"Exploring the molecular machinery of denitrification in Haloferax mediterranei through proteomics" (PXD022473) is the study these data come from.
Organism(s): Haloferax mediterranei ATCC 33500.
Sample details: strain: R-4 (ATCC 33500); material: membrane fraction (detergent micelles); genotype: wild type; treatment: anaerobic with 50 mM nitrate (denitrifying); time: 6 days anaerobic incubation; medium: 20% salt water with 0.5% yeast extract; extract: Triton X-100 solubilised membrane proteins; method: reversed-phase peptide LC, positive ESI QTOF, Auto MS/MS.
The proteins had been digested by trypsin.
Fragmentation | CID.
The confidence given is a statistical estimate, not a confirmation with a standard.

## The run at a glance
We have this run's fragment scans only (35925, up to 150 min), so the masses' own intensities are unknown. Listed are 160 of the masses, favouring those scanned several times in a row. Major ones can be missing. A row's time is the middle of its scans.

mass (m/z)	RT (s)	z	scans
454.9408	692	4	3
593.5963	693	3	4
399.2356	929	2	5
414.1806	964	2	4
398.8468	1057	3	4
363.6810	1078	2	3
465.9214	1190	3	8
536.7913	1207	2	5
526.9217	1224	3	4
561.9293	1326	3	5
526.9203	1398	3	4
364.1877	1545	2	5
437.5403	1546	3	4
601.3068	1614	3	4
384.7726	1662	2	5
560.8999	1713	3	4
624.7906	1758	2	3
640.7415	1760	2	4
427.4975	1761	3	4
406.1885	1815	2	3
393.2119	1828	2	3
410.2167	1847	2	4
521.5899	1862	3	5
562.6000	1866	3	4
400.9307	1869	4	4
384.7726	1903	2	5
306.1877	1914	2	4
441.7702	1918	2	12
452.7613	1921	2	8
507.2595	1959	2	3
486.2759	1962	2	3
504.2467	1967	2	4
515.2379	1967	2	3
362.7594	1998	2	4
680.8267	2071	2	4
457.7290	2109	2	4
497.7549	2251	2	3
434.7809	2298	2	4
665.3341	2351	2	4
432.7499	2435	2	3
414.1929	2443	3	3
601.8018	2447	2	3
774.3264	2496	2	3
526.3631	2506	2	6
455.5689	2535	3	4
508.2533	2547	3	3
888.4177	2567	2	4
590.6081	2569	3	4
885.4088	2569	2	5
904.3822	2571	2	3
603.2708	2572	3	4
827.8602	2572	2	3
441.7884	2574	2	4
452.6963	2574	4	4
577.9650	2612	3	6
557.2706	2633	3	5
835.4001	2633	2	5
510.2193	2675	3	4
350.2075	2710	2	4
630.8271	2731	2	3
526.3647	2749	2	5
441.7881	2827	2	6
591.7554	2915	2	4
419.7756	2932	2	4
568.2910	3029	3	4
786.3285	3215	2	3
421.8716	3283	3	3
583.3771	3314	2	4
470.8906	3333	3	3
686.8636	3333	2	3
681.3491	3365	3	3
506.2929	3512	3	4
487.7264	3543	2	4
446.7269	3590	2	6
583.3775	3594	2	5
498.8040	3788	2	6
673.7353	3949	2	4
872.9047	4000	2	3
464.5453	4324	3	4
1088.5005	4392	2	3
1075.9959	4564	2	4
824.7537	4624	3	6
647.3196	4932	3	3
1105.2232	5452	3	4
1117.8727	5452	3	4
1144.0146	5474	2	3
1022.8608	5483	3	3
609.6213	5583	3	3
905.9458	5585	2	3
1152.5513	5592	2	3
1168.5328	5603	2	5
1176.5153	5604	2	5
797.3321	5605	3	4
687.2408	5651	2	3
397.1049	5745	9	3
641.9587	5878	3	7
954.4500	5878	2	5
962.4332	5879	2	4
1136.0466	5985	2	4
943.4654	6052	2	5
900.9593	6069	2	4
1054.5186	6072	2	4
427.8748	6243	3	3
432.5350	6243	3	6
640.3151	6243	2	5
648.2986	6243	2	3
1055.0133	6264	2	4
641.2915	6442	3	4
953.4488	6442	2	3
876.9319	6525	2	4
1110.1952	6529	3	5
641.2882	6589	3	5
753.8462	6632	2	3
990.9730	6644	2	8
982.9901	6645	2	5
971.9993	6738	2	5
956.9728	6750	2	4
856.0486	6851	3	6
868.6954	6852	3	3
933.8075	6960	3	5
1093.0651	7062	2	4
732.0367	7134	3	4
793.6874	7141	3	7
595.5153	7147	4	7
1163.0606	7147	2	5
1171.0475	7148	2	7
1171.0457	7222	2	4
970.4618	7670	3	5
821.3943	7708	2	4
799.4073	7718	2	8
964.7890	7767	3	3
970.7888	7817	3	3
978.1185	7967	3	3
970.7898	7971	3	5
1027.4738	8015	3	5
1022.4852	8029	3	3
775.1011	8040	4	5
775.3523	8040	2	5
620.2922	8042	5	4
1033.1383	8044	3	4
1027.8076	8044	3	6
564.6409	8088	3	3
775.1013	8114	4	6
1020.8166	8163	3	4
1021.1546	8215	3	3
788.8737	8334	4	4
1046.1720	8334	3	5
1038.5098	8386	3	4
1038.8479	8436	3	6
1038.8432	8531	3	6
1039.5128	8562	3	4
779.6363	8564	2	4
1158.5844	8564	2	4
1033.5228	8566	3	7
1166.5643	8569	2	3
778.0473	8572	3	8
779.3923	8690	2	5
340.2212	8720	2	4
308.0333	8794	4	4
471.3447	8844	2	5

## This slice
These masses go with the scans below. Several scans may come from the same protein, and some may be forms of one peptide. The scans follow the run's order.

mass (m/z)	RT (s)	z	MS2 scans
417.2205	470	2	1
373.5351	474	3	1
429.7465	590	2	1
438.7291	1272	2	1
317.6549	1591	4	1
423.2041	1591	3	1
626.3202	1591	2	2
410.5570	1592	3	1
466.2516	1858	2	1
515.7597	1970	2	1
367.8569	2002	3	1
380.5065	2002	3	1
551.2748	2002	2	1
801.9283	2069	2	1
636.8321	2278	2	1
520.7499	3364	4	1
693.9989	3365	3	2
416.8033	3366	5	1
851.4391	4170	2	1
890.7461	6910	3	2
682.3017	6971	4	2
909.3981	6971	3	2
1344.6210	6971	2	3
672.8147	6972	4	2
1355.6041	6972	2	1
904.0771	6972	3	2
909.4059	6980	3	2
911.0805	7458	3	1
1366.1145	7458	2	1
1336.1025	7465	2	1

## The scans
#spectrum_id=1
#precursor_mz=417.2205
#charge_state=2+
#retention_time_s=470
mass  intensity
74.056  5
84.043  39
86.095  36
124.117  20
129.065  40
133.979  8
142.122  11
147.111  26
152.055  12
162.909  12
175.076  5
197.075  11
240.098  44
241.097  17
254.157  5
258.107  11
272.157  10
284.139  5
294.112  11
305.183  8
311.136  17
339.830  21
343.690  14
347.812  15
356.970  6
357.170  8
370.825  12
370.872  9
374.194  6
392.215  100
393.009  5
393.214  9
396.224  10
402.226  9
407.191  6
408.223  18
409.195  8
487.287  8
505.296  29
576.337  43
Putative peptide: EQALSSAK
Reliability: 99%
Identified fragments:
86.095 imm(L/I)
147.111 y1
240.098 b2-H2O
258.107 b2
305.183 y3
311.136 b3-H2O
343.690 y7-H2O 2+
392.215 y4
408.223 precursor-H2O 2+
487.287 y5-H2O
505.296 y5
576.337 y6

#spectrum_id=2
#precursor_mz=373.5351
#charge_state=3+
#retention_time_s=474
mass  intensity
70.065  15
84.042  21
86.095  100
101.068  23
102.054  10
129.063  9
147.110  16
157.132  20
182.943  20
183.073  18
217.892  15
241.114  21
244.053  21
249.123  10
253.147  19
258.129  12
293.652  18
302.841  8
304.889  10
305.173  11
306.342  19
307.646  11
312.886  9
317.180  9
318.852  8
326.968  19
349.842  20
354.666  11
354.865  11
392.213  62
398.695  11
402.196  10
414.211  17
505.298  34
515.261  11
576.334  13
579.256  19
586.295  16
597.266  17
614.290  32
Compared with scan 1, this peptide measures about 285.16 Da heavier. The peaks in common include that scan's y1, y4, y5 and y6.
Putative peptide: EREQALSSAK
Reliability: 90%
Identified fragments:
86.095 imm(L/I)
102.054 a1
147.110 y1
307.646 b5 2+
392.213 y4
398.695 b7-H2O 2+
414.211 internal REQ
505.298 y5
576.334 y6
586.295 a5
597.266 b5-NH3
614.290 b5

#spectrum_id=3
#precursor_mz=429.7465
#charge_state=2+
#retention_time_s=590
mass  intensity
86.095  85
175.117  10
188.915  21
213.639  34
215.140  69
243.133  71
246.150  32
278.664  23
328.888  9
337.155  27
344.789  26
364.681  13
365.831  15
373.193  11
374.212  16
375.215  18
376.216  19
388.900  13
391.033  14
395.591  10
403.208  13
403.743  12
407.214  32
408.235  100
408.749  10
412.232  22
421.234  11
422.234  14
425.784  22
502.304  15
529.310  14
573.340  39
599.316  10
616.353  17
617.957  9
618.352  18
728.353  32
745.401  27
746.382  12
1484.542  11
Putative peptide: LEAK[+43.0058]QAR
Reliability: 30%
Identified fragments:
86.095 imm(L/I)
175.117 y1
215.140 a2
243.133 b2
364.681 y6-NH3 2+
374.212 y3
421.234 precursor-NH3 2+
599.316 y5-NH3
616.353 y5
745.401 y6

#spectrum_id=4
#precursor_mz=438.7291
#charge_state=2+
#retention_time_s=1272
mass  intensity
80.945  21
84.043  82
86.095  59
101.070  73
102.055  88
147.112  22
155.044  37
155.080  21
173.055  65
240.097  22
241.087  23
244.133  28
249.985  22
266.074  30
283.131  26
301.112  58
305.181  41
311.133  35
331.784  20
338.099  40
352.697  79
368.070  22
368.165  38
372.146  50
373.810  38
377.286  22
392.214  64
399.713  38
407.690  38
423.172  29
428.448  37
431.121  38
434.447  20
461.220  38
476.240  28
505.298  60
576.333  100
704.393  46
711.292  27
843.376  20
Compared with scan 1, the neutral mass is about 43.02 Da heavier. Recurring here: that scan's y1, y3, y4, y5 and y6.
Putative peptide: [+43.0058]-EQALSSAK
Reliability: 90%
Identified fragments:
84.043 imm(E-H2O)
86.095 imm(L/I)
101.070 imm(Q)
102.055 imm(E)
147.112 y1
173.055 b1
301.112 b2
305.181 y3
352.697 y7 2+
372.146 b3
392.214 y4
505.298 y5
576.333 y6
704.393 y7

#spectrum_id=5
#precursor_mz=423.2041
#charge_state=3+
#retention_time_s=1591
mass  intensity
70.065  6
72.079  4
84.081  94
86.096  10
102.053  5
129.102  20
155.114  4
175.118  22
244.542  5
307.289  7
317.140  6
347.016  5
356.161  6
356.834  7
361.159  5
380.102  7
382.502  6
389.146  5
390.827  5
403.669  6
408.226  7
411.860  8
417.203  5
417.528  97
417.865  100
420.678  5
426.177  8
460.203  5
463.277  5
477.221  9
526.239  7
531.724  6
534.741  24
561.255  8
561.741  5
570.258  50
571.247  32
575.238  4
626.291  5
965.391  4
Putative peptide: KADIEQQIER, carrying a calcium ion in place of two protons (+37.947 Da) at an undetermined site
Reliability: 90%
Identified fragments:
84.081 imm(K-NH3)
86.096 imm(L/I)
175.118 y1
417.203 precursor-H2O 3+
417.528 precursor-NH3 3+
417.865 precursor-NH3 3+ iso1
420.678 y6 2+
426.177 b7 2+
477.221 y7 2+
534.741 y8 2+
561.255 y9-H2O 2+
561.741 y9-NH3 2+
570.258 y9 2+

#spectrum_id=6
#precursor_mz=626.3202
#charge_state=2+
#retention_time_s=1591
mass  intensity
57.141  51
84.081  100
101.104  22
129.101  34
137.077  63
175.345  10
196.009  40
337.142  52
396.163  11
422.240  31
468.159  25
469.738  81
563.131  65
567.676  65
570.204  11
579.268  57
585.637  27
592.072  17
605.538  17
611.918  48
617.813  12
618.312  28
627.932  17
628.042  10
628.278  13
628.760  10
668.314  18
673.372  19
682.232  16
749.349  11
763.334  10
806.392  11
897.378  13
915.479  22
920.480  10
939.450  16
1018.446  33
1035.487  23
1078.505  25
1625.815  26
Putative peptide: no peptide assigned

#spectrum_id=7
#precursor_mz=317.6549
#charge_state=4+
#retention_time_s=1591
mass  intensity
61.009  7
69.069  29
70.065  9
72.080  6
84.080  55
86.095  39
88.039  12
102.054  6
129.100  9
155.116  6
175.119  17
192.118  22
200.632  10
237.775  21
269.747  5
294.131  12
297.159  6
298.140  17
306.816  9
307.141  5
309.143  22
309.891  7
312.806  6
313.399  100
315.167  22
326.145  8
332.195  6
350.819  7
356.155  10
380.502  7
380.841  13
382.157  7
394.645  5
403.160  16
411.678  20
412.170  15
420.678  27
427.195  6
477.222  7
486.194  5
Putative peptide: unknown

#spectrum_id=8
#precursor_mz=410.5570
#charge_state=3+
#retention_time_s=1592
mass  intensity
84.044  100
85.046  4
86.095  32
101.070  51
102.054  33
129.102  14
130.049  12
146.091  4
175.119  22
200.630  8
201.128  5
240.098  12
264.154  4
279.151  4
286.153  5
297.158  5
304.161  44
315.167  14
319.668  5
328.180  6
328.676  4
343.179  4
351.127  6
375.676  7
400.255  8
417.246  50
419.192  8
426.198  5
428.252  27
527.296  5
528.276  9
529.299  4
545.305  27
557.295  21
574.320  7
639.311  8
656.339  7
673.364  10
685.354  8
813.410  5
Putative peptide: KADIEQQIER
Reliability: 99%
Identified fragments:
84.044 imm(E-H2O)
85.046 imm(E-H2O) iso1
86.095 imm(L/I)
101.070 imm(Q)
102.054 imm(E)
175.119 y1
264.154 y4-H2O 2+
279.151 b5 2+
286.153 y2-H2O
297.158 b3-H2O
304.161 y2
315.167 b3
328.180 y5-H2O 2+
328.676 y5-NH3 2+
343.179 b6 2+
400.255 a4
417.246 y3
428.252 b4
527.296 y4-H2O
528.276 b9 2+
529.299 a5
545.305 y4
557.295 b5
656.339 y5-NH3
673.364 y5
685.354 b6
813.410 b7

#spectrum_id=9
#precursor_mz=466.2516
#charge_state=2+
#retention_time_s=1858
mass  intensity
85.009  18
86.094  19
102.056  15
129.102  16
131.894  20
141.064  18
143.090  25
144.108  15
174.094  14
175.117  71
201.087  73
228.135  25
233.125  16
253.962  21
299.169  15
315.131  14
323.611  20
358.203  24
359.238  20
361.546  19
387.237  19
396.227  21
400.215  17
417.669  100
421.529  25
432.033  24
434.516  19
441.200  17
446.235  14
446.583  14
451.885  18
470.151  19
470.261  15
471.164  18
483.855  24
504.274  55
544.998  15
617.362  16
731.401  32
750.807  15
Putative peptide: AENILESR
Reliability: 90%
Identified fragments:
86.094 imm(L/I)
102.056 imm(E)
175.117 y1
201.087 b2
315.131 b3
470.261 internal ENIL
504.274 y4
617.362 y5
731.401 y6

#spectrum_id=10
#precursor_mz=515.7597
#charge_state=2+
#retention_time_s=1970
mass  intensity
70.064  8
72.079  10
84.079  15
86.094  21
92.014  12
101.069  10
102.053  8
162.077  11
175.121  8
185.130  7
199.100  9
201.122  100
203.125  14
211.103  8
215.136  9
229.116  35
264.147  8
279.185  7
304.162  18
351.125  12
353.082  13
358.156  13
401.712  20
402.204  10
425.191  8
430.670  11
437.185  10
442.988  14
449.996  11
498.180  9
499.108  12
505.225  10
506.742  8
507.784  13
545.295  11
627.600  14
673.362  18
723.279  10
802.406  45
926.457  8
Compared with scan 8, the neutral mass is about 199.14 Da lighter. The peaks in common include scan 8's y1, y2, y4 and y5. Shifted by that mass: scan 8's b5 to 358.156 (b3 here).
Putative peptide: DIEQQIER
Reliability: 90%
Identified fragments:
86.094 imm(L/I)
101.069 imm(Q)
175.121 y1
201.122 a2
229.116 b2
264.147 y4-H2O 2+
304.162 y2
358.156 b3
401.712 y6 2+
545.295 y4
673.362 y5
802.406 y6

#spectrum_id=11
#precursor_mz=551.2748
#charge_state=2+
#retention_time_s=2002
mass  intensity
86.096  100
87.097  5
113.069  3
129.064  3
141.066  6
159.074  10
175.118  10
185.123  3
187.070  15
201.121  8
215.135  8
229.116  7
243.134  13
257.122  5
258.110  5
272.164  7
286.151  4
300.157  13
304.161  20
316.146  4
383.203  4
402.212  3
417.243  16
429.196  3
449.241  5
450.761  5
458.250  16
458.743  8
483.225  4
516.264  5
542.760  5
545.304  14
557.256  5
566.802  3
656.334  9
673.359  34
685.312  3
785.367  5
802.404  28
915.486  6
Compared with scan 10, the neutral mass is about 71.03 Da heavier. The peaks in common include that scan's y1, y2, y4, y5 and y6. Moved by the same mass: that scan's b3 to 429.196 (b4 here).
Putative peptide: ADIEQQIER
Reliability: 90%
Identified fragments:
86.096 imm(L/I)
159.074 a2
175.118 y1
187.070 b2
201.121 internal DI-CO
229.116 internal DI
243.134 internal IE
257.122 internal QQ
258.110 internal EQ
272.164 a3
286.151 y2-H2O
300.157 b3
304.161 y2
417.243 y3
429.196 b4
449.241 y7-H2O 2+
458.250 y7 2+
542.760 precursor-NH3 2+
545.304 y4
557.256 b5
656.334 y5-NH3
673.359 y5
685.312 b6
802.404 y6
915.486 y7

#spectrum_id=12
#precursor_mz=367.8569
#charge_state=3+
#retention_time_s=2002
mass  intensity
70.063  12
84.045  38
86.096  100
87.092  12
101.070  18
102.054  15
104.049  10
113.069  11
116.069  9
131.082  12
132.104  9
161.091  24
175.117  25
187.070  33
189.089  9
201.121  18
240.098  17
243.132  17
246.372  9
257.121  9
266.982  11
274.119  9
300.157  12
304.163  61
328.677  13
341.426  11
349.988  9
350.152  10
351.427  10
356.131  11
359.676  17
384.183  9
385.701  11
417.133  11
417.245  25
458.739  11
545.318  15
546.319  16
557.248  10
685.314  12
Same neutral mass as scan 11, at another charge and at about the same time. Recurring here: scan 11's b2, b3, b5, b6, y1, y2 and y3.
Putative peptide: ADIEQQIER
Reliability: 99%
Identified fragments:
84.045 imm(E-H2O)
86.096 imm(L/I)
101.070 imm(Q)
102.054 imm(E)
175.117 y1
187.070 b2
243.132 internal IE
300.157 b3
304.163 y2
328.677 y5-NH3 2+
417.245 y3
557.248 b5
685.314 b6

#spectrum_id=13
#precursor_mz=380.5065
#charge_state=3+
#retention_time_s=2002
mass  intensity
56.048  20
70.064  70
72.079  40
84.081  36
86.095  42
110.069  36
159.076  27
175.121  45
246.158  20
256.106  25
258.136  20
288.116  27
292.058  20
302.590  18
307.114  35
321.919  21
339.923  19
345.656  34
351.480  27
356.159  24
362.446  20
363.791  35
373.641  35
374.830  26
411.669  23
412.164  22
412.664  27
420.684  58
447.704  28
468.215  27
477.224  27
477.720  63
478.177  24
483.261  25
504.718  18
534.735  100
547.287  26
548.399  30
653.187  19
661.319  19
Compared with scan 5, the neutral mass is about 128.09 Da lighter. The peaks in common include scan 5's y1, y6 2+, y7 2+ and y8 2+.
Putative peptide: ADIEQQIER + a calcium ion in place of two protons (+37.947 Da) (site open)
Reliability: 55%
Identified fragments:
86.095 imm(L/I)
159.076 a2
175.121 y1
374.830 precursor-NH3 3+
411.669 y6-H2O 2+
412.164 y6-NH3 2+
420.684 y6 2+
468.215 y7-H2O 2+
477.224 y7 2+
534.735 y8 2+

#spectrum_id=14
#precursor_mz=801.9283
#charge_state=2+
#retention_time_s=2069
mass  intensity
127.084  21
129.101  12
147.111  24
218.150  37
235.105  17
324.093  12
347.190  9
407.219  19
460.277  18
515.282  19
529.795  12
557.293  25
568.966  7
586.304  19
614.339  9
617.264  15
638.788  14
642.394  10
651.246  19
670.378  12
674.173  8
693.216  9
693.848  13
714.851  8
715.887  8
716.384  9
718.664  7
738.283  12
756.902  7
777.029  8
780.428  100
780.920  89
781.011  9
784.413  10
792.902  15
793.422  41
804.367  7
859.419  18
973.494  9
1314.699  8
Putative peptide: EREQALSSAK[+43.0058]LEAK
Reliability: 35%
Identified fragments:
129.101 y1-H2O
147.111 y1
218.150 y2
347.190 y3
460.277 y4
614.339 y5-NH3
793.422 precursor-NH3 2+

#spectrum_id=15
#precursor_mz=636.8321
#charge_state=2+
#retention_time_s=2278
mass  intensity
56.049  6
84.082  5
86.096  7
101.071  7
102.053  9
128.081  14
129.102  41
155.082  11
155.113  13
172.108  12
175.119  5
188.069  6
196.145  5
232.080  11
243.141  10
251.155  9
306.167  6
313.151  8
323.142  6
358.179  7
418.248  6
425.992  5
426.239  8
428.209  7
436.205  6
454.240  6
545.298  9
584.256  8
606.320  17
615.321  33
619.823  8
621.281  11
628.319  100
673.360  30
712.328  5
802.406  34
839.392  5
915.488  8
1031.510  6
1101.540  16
Against scan 8, this peptide measures about 43.00 Da heavier. Shared peaks include scan 8's y1, y4 and y5.
Putative peptide: K[+43.0058]ADIEQQIER
Reliability: 55%
Runners-up: [+43.0058]-KADIEQQIER - 35%
Identified fragments (top candidate):
86.096 imm(L/I)
101.071 imm(Q)
102.053 imm(E)
175.119 y1
243.141 b2
358.179 b3
545.298 y4
628.319 precursor-NH3 2+
673.360 y5
802.406 y6
839.392 b7-NH3
915.488 y7
1101.540 y9

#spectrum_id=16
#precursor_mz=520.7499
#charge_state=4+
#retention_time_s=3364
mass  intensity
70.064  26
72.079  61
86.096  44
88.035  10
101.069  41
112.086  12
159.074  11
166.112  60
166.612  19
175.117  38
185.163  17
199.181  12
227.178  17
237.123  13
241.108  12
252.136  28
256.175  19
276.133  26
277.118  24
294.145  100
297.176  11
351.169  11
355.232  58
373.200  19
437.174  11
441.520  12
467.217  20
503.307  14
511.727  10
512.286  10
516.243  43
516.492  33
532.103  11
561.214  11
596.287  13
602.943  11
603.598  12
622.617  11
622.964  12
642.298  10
Putative peptide: VREQVENELAELEGDRR with a calcium ion in place of two protons (+37.947 Da) (unlocalised)
Reliability: 35%
Identified fragments:
72.079 imm(V)
86.096 imm(L/I)
101.069 imm(Q)
112.086 imm(R-NH3)
166.112 y2 2+
175.117 y1
252.136 y4 2+
256.175 b2
373.200 y6 2+
516.243 precursor-H2O 4+
516.492 precursor-NH3 4+

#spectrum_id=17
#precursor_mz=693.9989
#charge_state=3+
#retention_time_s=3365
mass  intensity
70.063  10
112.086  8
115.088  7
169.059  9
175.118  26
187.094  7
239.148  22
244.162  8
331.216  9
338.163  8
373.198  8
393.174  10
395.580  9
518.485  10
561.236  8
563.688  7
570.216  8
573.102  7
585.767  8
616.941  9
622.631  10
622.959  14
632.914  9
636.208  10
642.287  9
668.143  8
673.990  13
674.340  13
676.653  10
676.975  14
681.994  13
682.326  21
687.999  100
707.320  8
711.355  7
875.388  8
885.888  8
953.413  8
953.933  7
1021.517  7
Putative peptide: VREQVENELAELEGDRR + a calcium ion in place of two protons (+37.947 Da) (site open)
Reliability: 25%
Identified fragments:
112.086 imm(R-NH3)
175.118 y1
239.148 b2-NH3
331.216 y2
373.198 y6 2+
687.999 precursor-H2O 3+
875.388 b15 2+

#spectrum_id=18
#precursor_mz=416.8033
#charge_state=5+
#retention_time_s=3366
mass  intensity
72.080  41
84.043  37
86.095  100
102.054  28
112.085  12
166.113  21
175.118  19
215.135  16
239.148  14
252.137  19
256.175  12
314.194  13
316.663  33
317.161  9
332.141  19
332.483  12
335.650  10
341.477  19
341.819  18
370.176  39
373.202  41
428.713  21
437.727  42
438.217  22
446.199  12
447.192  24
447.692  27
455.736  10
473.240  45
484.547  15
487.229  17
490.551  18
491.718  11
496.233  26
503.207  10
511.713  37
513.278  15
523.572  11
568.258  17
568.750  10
Putative peptide: VREQVENELAELEGDRR + a potassium ion in place of a proton (+37.956 Da) (site open)
Reliability: 90%
Identified fragments:
72.080 imm(V)
84.043 imm(E-H2O)
86.095 imm(L/I)
102.054 imm(E)
112.085 imm(R-NH3)
166.113 y2 2+
175.118 y1
239.148 b2-NH3
252.137 y4 2+
256.175 b2
314.194 y2-NH3
316.663 y5 2+
373.202 y6 2+
428.713 y7-H2O 2+
437.727 y7 2+
447.192 b7 2+
447.692 b7 2+ iso1
473.240 y8 2+
503.207 b8-NH3 2+
511.713 b8 2+
513.278 b4
568.258 b9 2+

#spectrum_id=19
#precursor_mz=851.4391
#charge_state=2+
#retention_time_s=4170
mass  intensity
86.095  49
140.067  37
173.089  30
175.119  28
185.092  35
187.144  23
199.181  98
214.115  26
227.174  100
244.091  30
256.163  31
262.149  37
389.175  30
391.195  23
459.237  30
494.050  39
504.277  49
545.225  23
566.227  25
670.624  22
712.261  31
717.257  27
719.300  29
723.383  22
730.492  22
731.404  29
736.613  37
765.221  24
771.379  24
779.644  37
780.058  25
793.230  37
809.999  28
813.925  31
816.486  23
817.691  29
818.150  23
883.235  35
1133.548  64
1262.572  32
Compared with scan 9, the neutral mass is about 770.38 Da heavier. The peaks in common include scan 9's y1, y4 and y6.
Putative peptide: IIAAAESDAENILESR
Reliability: 99%
Identified fragments:
86.095 imm(L/I)
175.119 y1
199.181 a2
227.174 b2
256.163 internal IAA
262.149 y2
391.195 y3
504.277 y4
731.404 y6
771.379 b8
1133.548 y10
1262.572 y11

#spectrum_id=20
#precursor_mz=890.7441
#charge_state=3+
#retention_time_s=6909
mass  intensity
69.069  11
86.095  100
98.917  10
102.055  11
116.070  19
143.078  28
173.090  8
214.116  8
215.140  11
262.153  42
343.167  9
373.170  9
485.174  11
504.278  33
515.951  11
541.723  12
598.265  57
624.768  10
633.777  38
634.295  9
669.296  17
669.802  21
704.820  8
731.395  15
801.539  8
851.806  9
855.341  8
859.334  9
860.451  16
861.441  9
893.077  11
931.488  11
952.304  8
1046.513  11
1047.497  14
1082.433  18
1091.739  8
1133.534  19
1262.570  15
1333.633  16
Putative peptide: QDGQEQAD[-18.0106]DIIAAAESDAENILESR
Reliability: 10%
Runners-up: QDGQEQADD[-18.0106]IIAAAESDAENILESR - 10%; QD[-18.0106]GQEQADDIIAAAESDAENILESR - 10%
Identified fragments (top candidate):
86.095 imm(L/I)
102.055 imm(E)
262.153 y2
504.278 y4
731.395 y6
860.451 y7
931.488 y8
1046.513 y9
1082.433 b10
1133.534 y10
1262.570 y11
1333.633 y12

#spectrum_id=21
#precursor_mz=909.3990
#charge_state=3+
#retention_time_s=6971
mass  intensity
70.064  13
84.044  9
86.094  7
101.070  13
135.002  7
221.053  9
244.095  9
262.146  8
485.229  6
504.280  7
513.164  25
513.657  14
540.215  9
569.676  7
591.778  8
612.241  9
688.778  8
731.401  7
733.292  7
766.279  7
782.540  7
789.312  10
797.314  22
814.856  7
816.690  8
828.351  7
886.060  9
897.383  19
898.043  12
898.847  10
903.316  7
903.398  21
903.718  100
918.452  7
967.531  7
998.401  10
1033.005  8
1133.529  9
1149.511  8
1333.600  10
Putative peptide: QDGQEQADDIIAAAESDAENILESR + a calcium ion in place of two protons (+37.947 Da) (site open)
Reliability: 40%
Identified fragments:
84.044 imm(E-H2O)
86.094 imm(L/I)
101.070 a1
244.095 b2
262.146 y2
504.280 y4
540.215 b5-H2O
731.401 y6
903.398 precursor-H2O 3+
903.718 precursor-NH3 3+
1133.529 y10
1149.511 y21 2+
1333.600 y12

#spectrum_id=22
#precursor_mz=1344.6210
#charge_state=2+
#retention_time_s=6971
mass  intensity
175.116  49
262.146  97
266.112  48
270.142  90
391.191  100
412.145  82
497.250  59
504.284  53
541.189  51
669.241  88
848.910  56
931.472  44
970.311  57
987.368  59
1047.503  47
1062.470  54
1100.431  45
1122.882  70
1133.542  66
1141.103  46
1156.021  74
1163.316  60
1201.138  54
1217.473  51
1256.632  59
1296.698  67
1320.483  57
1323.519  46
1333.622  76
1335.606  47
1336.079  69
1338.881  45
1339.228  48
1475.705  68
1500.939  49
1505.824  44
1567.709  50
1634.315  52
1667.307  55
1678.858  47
Against scan 19, the neutral mass is about 986.36 Da heavier. The peaks in common include scan 19's y1, y3, y4 and y10.
Putative peptide: QDGQEQADDIIAAAESDAENILESR
Reliability: 90%
Identified fragments:
175.116 y1
391.191 y3
412.145 b4-NH3
504.284 y4
541.189 b5-NH3
669.241 b6-NH3
931.472 y8
987.368 b9
1100.431 b10
1133.542 y10
1333.622 y12
1335.606 precursor-H2O 2+
1336.079 precursor-NH3 2+
1475.705 y14

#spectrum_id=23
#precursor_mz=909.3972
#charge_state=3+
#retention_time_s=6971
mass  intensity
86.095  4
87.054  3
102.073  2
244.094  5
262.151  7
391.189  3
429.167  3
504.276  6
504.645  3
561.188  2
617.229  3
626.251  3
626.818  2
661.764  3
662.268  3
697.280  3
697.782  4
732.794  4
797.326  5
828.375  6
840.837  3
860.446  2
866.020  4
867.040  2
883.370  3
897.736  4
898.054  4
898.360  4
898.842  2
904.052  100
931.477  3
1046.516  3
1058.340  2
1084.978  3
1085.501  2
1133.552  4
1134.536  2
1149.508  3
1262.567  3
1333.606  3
Compared with scan 22, the neutral mass is about 37.94 Da heavier. Recurring here: scan 22's y3, y4, y8, y10 and y12.
Putative peptide: QDGQEQADDIIAAAESDAENILESR with a potassium ion in place of a proton (+37.956 Da) (unlocalised)
Reliability: 90%
Identified fragments:
86.095 imm(L/I)
87.054 imm(N)
244.094 b2
262.151 y2
391.189 y3
429.167 b4
504.276 y4
860.446 y7
931.477 y8
1046.516 y9
1084.978 y20 2+
1133.552 y10
1149.508 y21 2+
1262.567 y11
1333.606 y12

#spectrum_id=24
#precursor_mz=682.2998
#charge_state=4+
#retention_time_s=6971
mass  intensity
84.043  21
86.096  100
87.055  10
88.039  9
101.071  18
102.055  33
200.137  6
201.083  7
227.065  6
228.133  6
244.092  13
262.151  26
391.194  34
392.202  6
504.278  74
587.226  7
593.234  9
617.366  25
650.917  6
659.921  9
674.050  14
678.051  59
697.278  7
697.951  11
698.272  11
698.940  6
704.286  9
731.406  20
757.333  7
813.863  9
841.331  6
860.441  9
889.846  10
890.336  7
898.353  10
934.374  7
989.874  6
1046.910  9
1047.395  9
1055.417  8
Putative peptide: QDGQEQADDIIAAAESDAENILESR, carrying a calcium ion in place of two protons (+37.947 Da) at an undetermined site
Reliability: 40%
Identified fragments:
84.043 imm(E-H2O)
86.096 imm(L/I)
87.055 imm(N)
88.039 imm(D)
101.071 a1
102.055 imm(E)
227.065 b2-NH3
228.133 internal NI
244.092 b2
262.151 y2
391.194 y3
504.278 y4
617.366 y5
678.051 precursor-NH3 4+
731.406 y6
757.333 y14 2+
813.863 y15 2+
860.441 y7

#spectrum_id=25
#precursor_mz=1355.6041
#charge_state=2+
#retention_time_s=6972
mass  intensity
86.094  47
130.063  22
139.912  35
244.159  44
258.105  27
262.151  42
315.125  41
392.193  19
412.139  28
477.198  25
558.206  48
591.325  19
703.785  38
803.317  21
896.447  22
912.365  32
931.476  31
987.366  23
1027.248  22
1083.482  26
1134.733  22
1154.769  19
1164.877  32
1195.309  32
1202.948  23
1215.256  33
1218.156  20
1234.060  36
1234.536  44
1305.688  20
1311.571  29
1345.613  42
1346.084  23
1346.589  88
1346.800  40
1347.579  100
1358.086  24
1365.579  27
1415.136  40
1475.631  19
Putative peptide: unidentified

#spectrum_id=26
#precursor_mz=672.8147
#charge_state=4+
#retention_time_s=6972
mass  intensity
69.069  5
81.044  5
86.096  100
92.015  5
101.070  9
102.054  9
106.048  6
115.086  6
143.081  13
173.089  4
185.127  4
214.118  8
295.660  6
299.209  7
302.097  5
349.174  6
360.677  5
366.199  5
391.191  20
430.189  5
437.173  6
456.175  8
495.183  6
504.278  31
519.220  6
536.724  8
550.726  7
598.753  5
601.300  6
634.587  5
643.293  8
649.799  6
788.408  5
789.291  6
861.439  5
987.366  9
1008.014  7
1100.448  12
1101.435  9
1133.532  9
The same neutral mass as scan 22, in a different charge state and at about the same time. Shared peaks include scan 22's b9, b10, y3, y4 and y10.
Putative peptide: QDGQEQADDIIAAAESDAENILESR
Reliability: 60%
Identified fragments:
86.096 imm(L/I)
101.070 a1
102.054 imm(E)
115.086 internal AA-CO
143.081 internal AA
185.127 internal IA
214.118 internal AAA
302.097 internal ADD
391.191 y3
504.278 y4
987.366 b9
1100.448 b10
1133.532 y10

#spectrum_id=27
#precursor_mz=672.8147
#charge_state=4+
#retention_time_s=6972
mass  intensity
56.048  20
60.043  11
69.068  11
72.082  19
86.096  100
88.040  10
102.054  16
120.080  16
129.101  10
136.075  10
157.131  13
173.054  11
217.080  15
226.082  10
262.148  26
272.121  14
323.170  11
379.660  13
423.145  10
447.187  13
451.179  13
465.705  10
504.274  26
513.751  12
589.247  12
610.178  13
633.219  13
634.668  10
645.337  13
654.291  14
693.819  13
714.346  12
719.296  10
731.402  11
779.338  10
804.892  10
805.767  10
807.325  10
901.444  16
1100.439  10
Relative to scan 19, this peptide measures about 986.37 Da heavier. Shared peaks include scan 19's y2, y4 and y6.
Putative peptide: QDGQEQADDIIAAAESDAENILESR
Reliability: 60%
Identified fragments:
86.096 imm(L/I)
88.040 imm(D)
102.054 imm(E)
226.082 b2-H2O
262.148 y2
504.274 y4
693.819 y13-H2O 2+
731.402 y6
1100.439 b10

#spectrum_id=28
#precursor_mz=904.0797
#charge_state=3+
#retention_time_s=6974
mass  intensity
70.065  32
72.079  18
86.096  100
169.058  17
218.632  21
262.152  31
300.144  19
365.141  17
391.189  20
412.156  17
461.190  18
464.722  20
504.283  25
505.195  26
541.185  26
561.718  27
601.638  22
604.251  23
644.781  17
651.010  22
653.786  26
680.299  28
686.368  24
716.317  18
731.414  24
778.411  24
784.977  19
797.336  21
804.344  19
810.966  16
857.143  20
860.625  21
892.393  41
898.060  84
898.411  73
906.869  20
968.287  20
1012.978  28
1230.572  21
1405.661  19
Putative peptide: QDGQEQADDIIAAAESDAENILESR, carrying a sodium ion in place of a proton (+21.982 Da) at an undetermined site
Reliability: 40%
Identified fragments:
86.096 imm(L/I)
262.152 y2
391.189 y3
412.156 b4-NH3
504.283 y4
541.185 b5-NH3
731.414 y6
898.060 precursor-H2O 3+
898.411 precursor-NH3 3+
1012.978 y19 2+

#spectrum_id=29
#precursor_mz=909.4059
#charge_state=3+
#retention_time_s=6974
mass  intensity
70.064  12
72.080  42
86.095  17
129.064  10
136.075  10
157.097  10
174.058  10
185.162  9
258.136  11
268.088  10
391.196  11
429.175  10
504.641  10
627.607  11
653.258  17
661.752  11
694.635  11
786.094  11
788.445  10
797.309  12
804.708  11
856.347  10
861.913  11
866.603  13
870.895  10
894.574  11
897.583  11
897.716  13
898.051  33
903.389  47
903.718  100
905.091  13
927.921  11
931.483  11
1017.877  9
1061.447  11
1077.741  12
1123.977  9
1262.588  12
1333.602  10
Putative peptide: QDGQEQADDIIAAAESDAENILESR with a calcium ion in place of two protons (+37.947 Da) (unlocalised)
Reliability: 40%
Identified fragments:
86.095 imm(L/I)
391.196 y3
429.175 b4
903.389 precursor-H2O 3+
903.718 precursor-NH3 3+
927.921 y17 2+
931.483 y8
1262.588 y11
1333.602 y12

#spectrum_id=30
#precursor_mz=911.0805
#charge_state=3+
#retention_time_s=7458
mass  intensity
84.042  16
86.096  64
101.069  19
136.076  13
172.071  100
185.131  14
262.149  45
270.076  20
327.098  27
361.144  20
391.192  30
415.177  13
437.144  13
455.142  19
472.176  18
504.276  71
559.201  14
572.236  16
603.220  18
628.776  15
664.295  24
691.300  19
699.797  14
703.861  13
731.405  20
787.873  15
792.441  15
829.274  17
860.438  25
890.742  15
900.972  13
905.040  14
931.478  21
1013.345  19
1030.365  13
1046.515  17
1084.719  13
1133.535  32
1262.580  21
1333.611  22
Compared with scan 22, the neutral mass is about 42.99 Da heavier. Shared peaks include scan 22's y3, y4, y8, y10 and y12. Shifted by that mass: scan 22's b9 to 1030.365.
Putative peptide: [+43.0058]-QDGQEQADDIIAAAESDAENILESR
Reliability: 85%
Identified fragments:
86.096 imm(L/I)
101.069 imm(Q)
172.071 b1
262.149 y2
391.192 y3
415.177 internal ADDI
472.176 b4
504.276 y4
731.405 y6
860.438 y7
931.478 y8
1013.345 b9-NH3
1030.365 b9
1133.535 y10
1262.580 y11
1333.611 y12

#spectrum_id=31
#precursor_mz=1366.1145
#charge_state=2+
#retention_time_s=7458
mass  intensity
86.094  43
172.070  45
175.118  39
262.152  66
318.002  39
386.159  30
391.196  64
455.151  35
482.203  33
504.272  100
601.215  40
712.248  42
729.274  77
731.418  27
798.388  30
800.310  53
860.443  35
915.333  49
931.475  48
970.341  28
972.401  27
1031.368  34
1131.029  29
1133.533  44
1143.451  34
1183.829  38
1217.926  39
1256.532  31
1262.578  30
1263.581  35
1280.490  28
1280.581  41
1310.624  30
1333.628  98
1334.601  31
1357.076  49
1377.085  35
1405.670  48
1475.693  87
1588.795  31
The same neutral mass as scan 30, at another charge and at about the same time. Recurring here: that scan's y2, y3, y4, y7, y8, y10, y11 and y12.
Putative peptide: [+43.0058]-QDGQEQADDIIAAAESDAENILESR
Reliability: 90%
Identified fragments:
86.094 imm(L/I)
172.070 b1
175.118 y1
262.152 y2
391.196 y3
455.151 b4-NH3
504.272 y4
601.215 b5
712.248 b6-NH3
729.274 b6
800.310 b7
860.443 y7
915.333 b8
931.475 y8
1133.533 y10
1143.451 b10
1256.532 b11
1262.578 y11
1263.581 y11 iso1
1280.581 y24 2+
1333.628 y12
1475.693 y14
1588.795 y15

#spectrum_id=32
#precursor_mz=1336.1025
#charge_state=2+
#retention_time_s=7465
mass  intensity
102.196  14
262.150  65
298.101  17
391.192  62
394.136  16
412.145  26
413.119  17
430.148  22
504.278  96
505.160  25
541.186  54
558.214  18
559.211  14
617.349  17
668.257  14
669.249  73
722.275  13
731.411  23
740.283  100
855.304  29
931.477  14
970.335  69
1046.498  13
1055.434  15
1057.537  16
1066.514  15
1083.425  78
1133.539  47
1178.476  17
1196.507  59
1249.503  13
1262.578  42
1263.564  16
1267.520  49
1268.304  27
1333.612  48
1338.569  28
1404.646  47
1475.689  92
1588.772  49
Relative to scan 22, the neutral mass is about 17.04 Da lighter. Recurring here: that scan's y3, y4, y8, y10, y12 and y14. Shifted by that mass: scan 22's b9 to 970.335.
Putative peptide: [-17.0265]-QDGQEQADDIIAAAESDAENILESR
Reliability: 99%
Identified fragments:
262.150 y2
391.192 y3
394.136 b4-H2O
412.145 b4
504.278 y4
541.186 b5
617.349 y5
669.249 b6
722.275 b7-H2O
731.411 y6
740.283 b7
855.304 b8
931.477 y8
970.335 b9
1046.498 y9
1083.425 b10
1133.539 y10
1178.476 b11-H2O
1196.507 b11
1249.503 b12-H2O
1262.578 y11
1267.520 b12
1333.612 y12
1338.569 b13
1404.646 y13
1475.689 y14
1588.772 y15

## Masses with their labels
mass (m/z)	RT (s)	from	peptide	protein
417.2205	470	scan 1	EQALSSAK	atpE
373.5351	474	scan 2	EREQALSSAK	atpE
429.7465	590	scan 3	LEAK[+43.0058]QAR (only a guess)	atpE, if the peptide is right
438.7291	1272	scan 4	[+43.0058]-EQALSSAK	atpE
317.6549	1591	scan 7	unassigned	-
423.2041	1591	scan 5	KADIEQQIER and a calcium ion in place of two protons (+37.947 Da), position not fixed by the fragments	atpE
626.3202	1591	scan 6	unassigned	-
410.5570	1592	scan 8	KADIEQQIER	atpE
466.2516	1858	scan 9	AENILESR	atpE
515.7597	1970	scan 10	DIEQQIER	atpE
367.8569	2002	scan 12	ADIEQQIER	atpE
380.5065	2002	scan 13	ADIEQQIER with a calcium ion in place of two protons (+37.947 Da) (unlocalised) (uncertain)	atpE, if the peptide is right
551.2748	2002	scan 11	ADIEQQIER	atpE
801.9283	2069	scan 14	EREQALSSAK[+43.0058]LEAK (only a guess)	atpE, if the peptide is right
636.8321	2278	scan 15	K[+43.0058]ADIEQQIER (site uncertain)	atpE
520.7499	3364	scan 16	VREQVENELAELEGDRR, carrying a calcium ion in place of two protons (+37.947 Da) at an undetermined site (only a guess)	atpE, if the peptide is right
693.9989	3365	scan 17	VREQVENELAELEGDRR and a calcium ion in place of two protons (+37.947 Da), position not fixed by the fragments (only a guess)	atpE, if the peptide is right
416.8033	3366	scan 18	VREQVENELAELEGDRR and a potassium ion in place of a proton (+37.956 Da), position not fixed by the fragments	atpE
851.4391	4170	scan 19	IIAAAESDAENILESR	atpE
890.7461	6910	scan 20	QDGQEQAD[-18.0106]DIIAAAESDAENILESR (only a guess)	atpE, if the peptide is right
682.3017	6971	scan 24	QDGQEQADDIIAAAESDAENILESR plus a calcium ion in place of two protons (+37.947 Da), site not determined (only a guess)	atpE, if the peptide is right
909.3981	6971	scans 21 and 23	QDGQEQADDIIAAAESDAENILESR, carrying a potassium ion in place of a proton (+37.956 Da) at an undetermined site	atpE
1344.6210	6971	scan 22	QDGQEQADDIIAAAESDAENILESR	atpE
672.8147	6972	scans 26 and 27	QDGQEQADDIIAAAESDAENILESR (uncertain)	atpE, if the peptide is right
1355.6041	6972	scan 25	unassigned	-
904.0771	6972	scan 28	QDGQEQADDIIAAAESDAENILESR and a sodium ion in place of a proton (+21.982 Da), position not fixed by the fragments (only a guess)	atpE, if the peptide is right
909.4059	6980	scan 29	QDGQEQADDIIAAAESDAENILESR + a calcium ion in place of two protons (+37.947 Da) (site open) (only a guess)	atpE, if the peptide is right
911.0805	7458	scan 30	[+43.0058]-QDGQEQADDIIAAAESDAENILESR	atpE
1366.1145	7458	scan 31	[+43.0058]-QDGQEQADDIIAAAESDAENILESR	atpE
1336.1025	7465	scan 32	[-17.0265]-QDGQEQADDIIAAAESDAENILESR	atpE

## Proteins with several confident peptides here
- Scans 1, 2, 4, 5, 8, 9, 10, 11, 12, 15, 18, 19, 22, 23, 30, 31 and 32: 9 peptides of A-type ATP synthase subunit E (atpE, I3R1C8). These scans cover residues 23-67 and 85-101 of its 194 residues. Scans 3, 13, 14, 16, 17, 20, 21, 24, 26, 27, 28 and 29 may belong here too.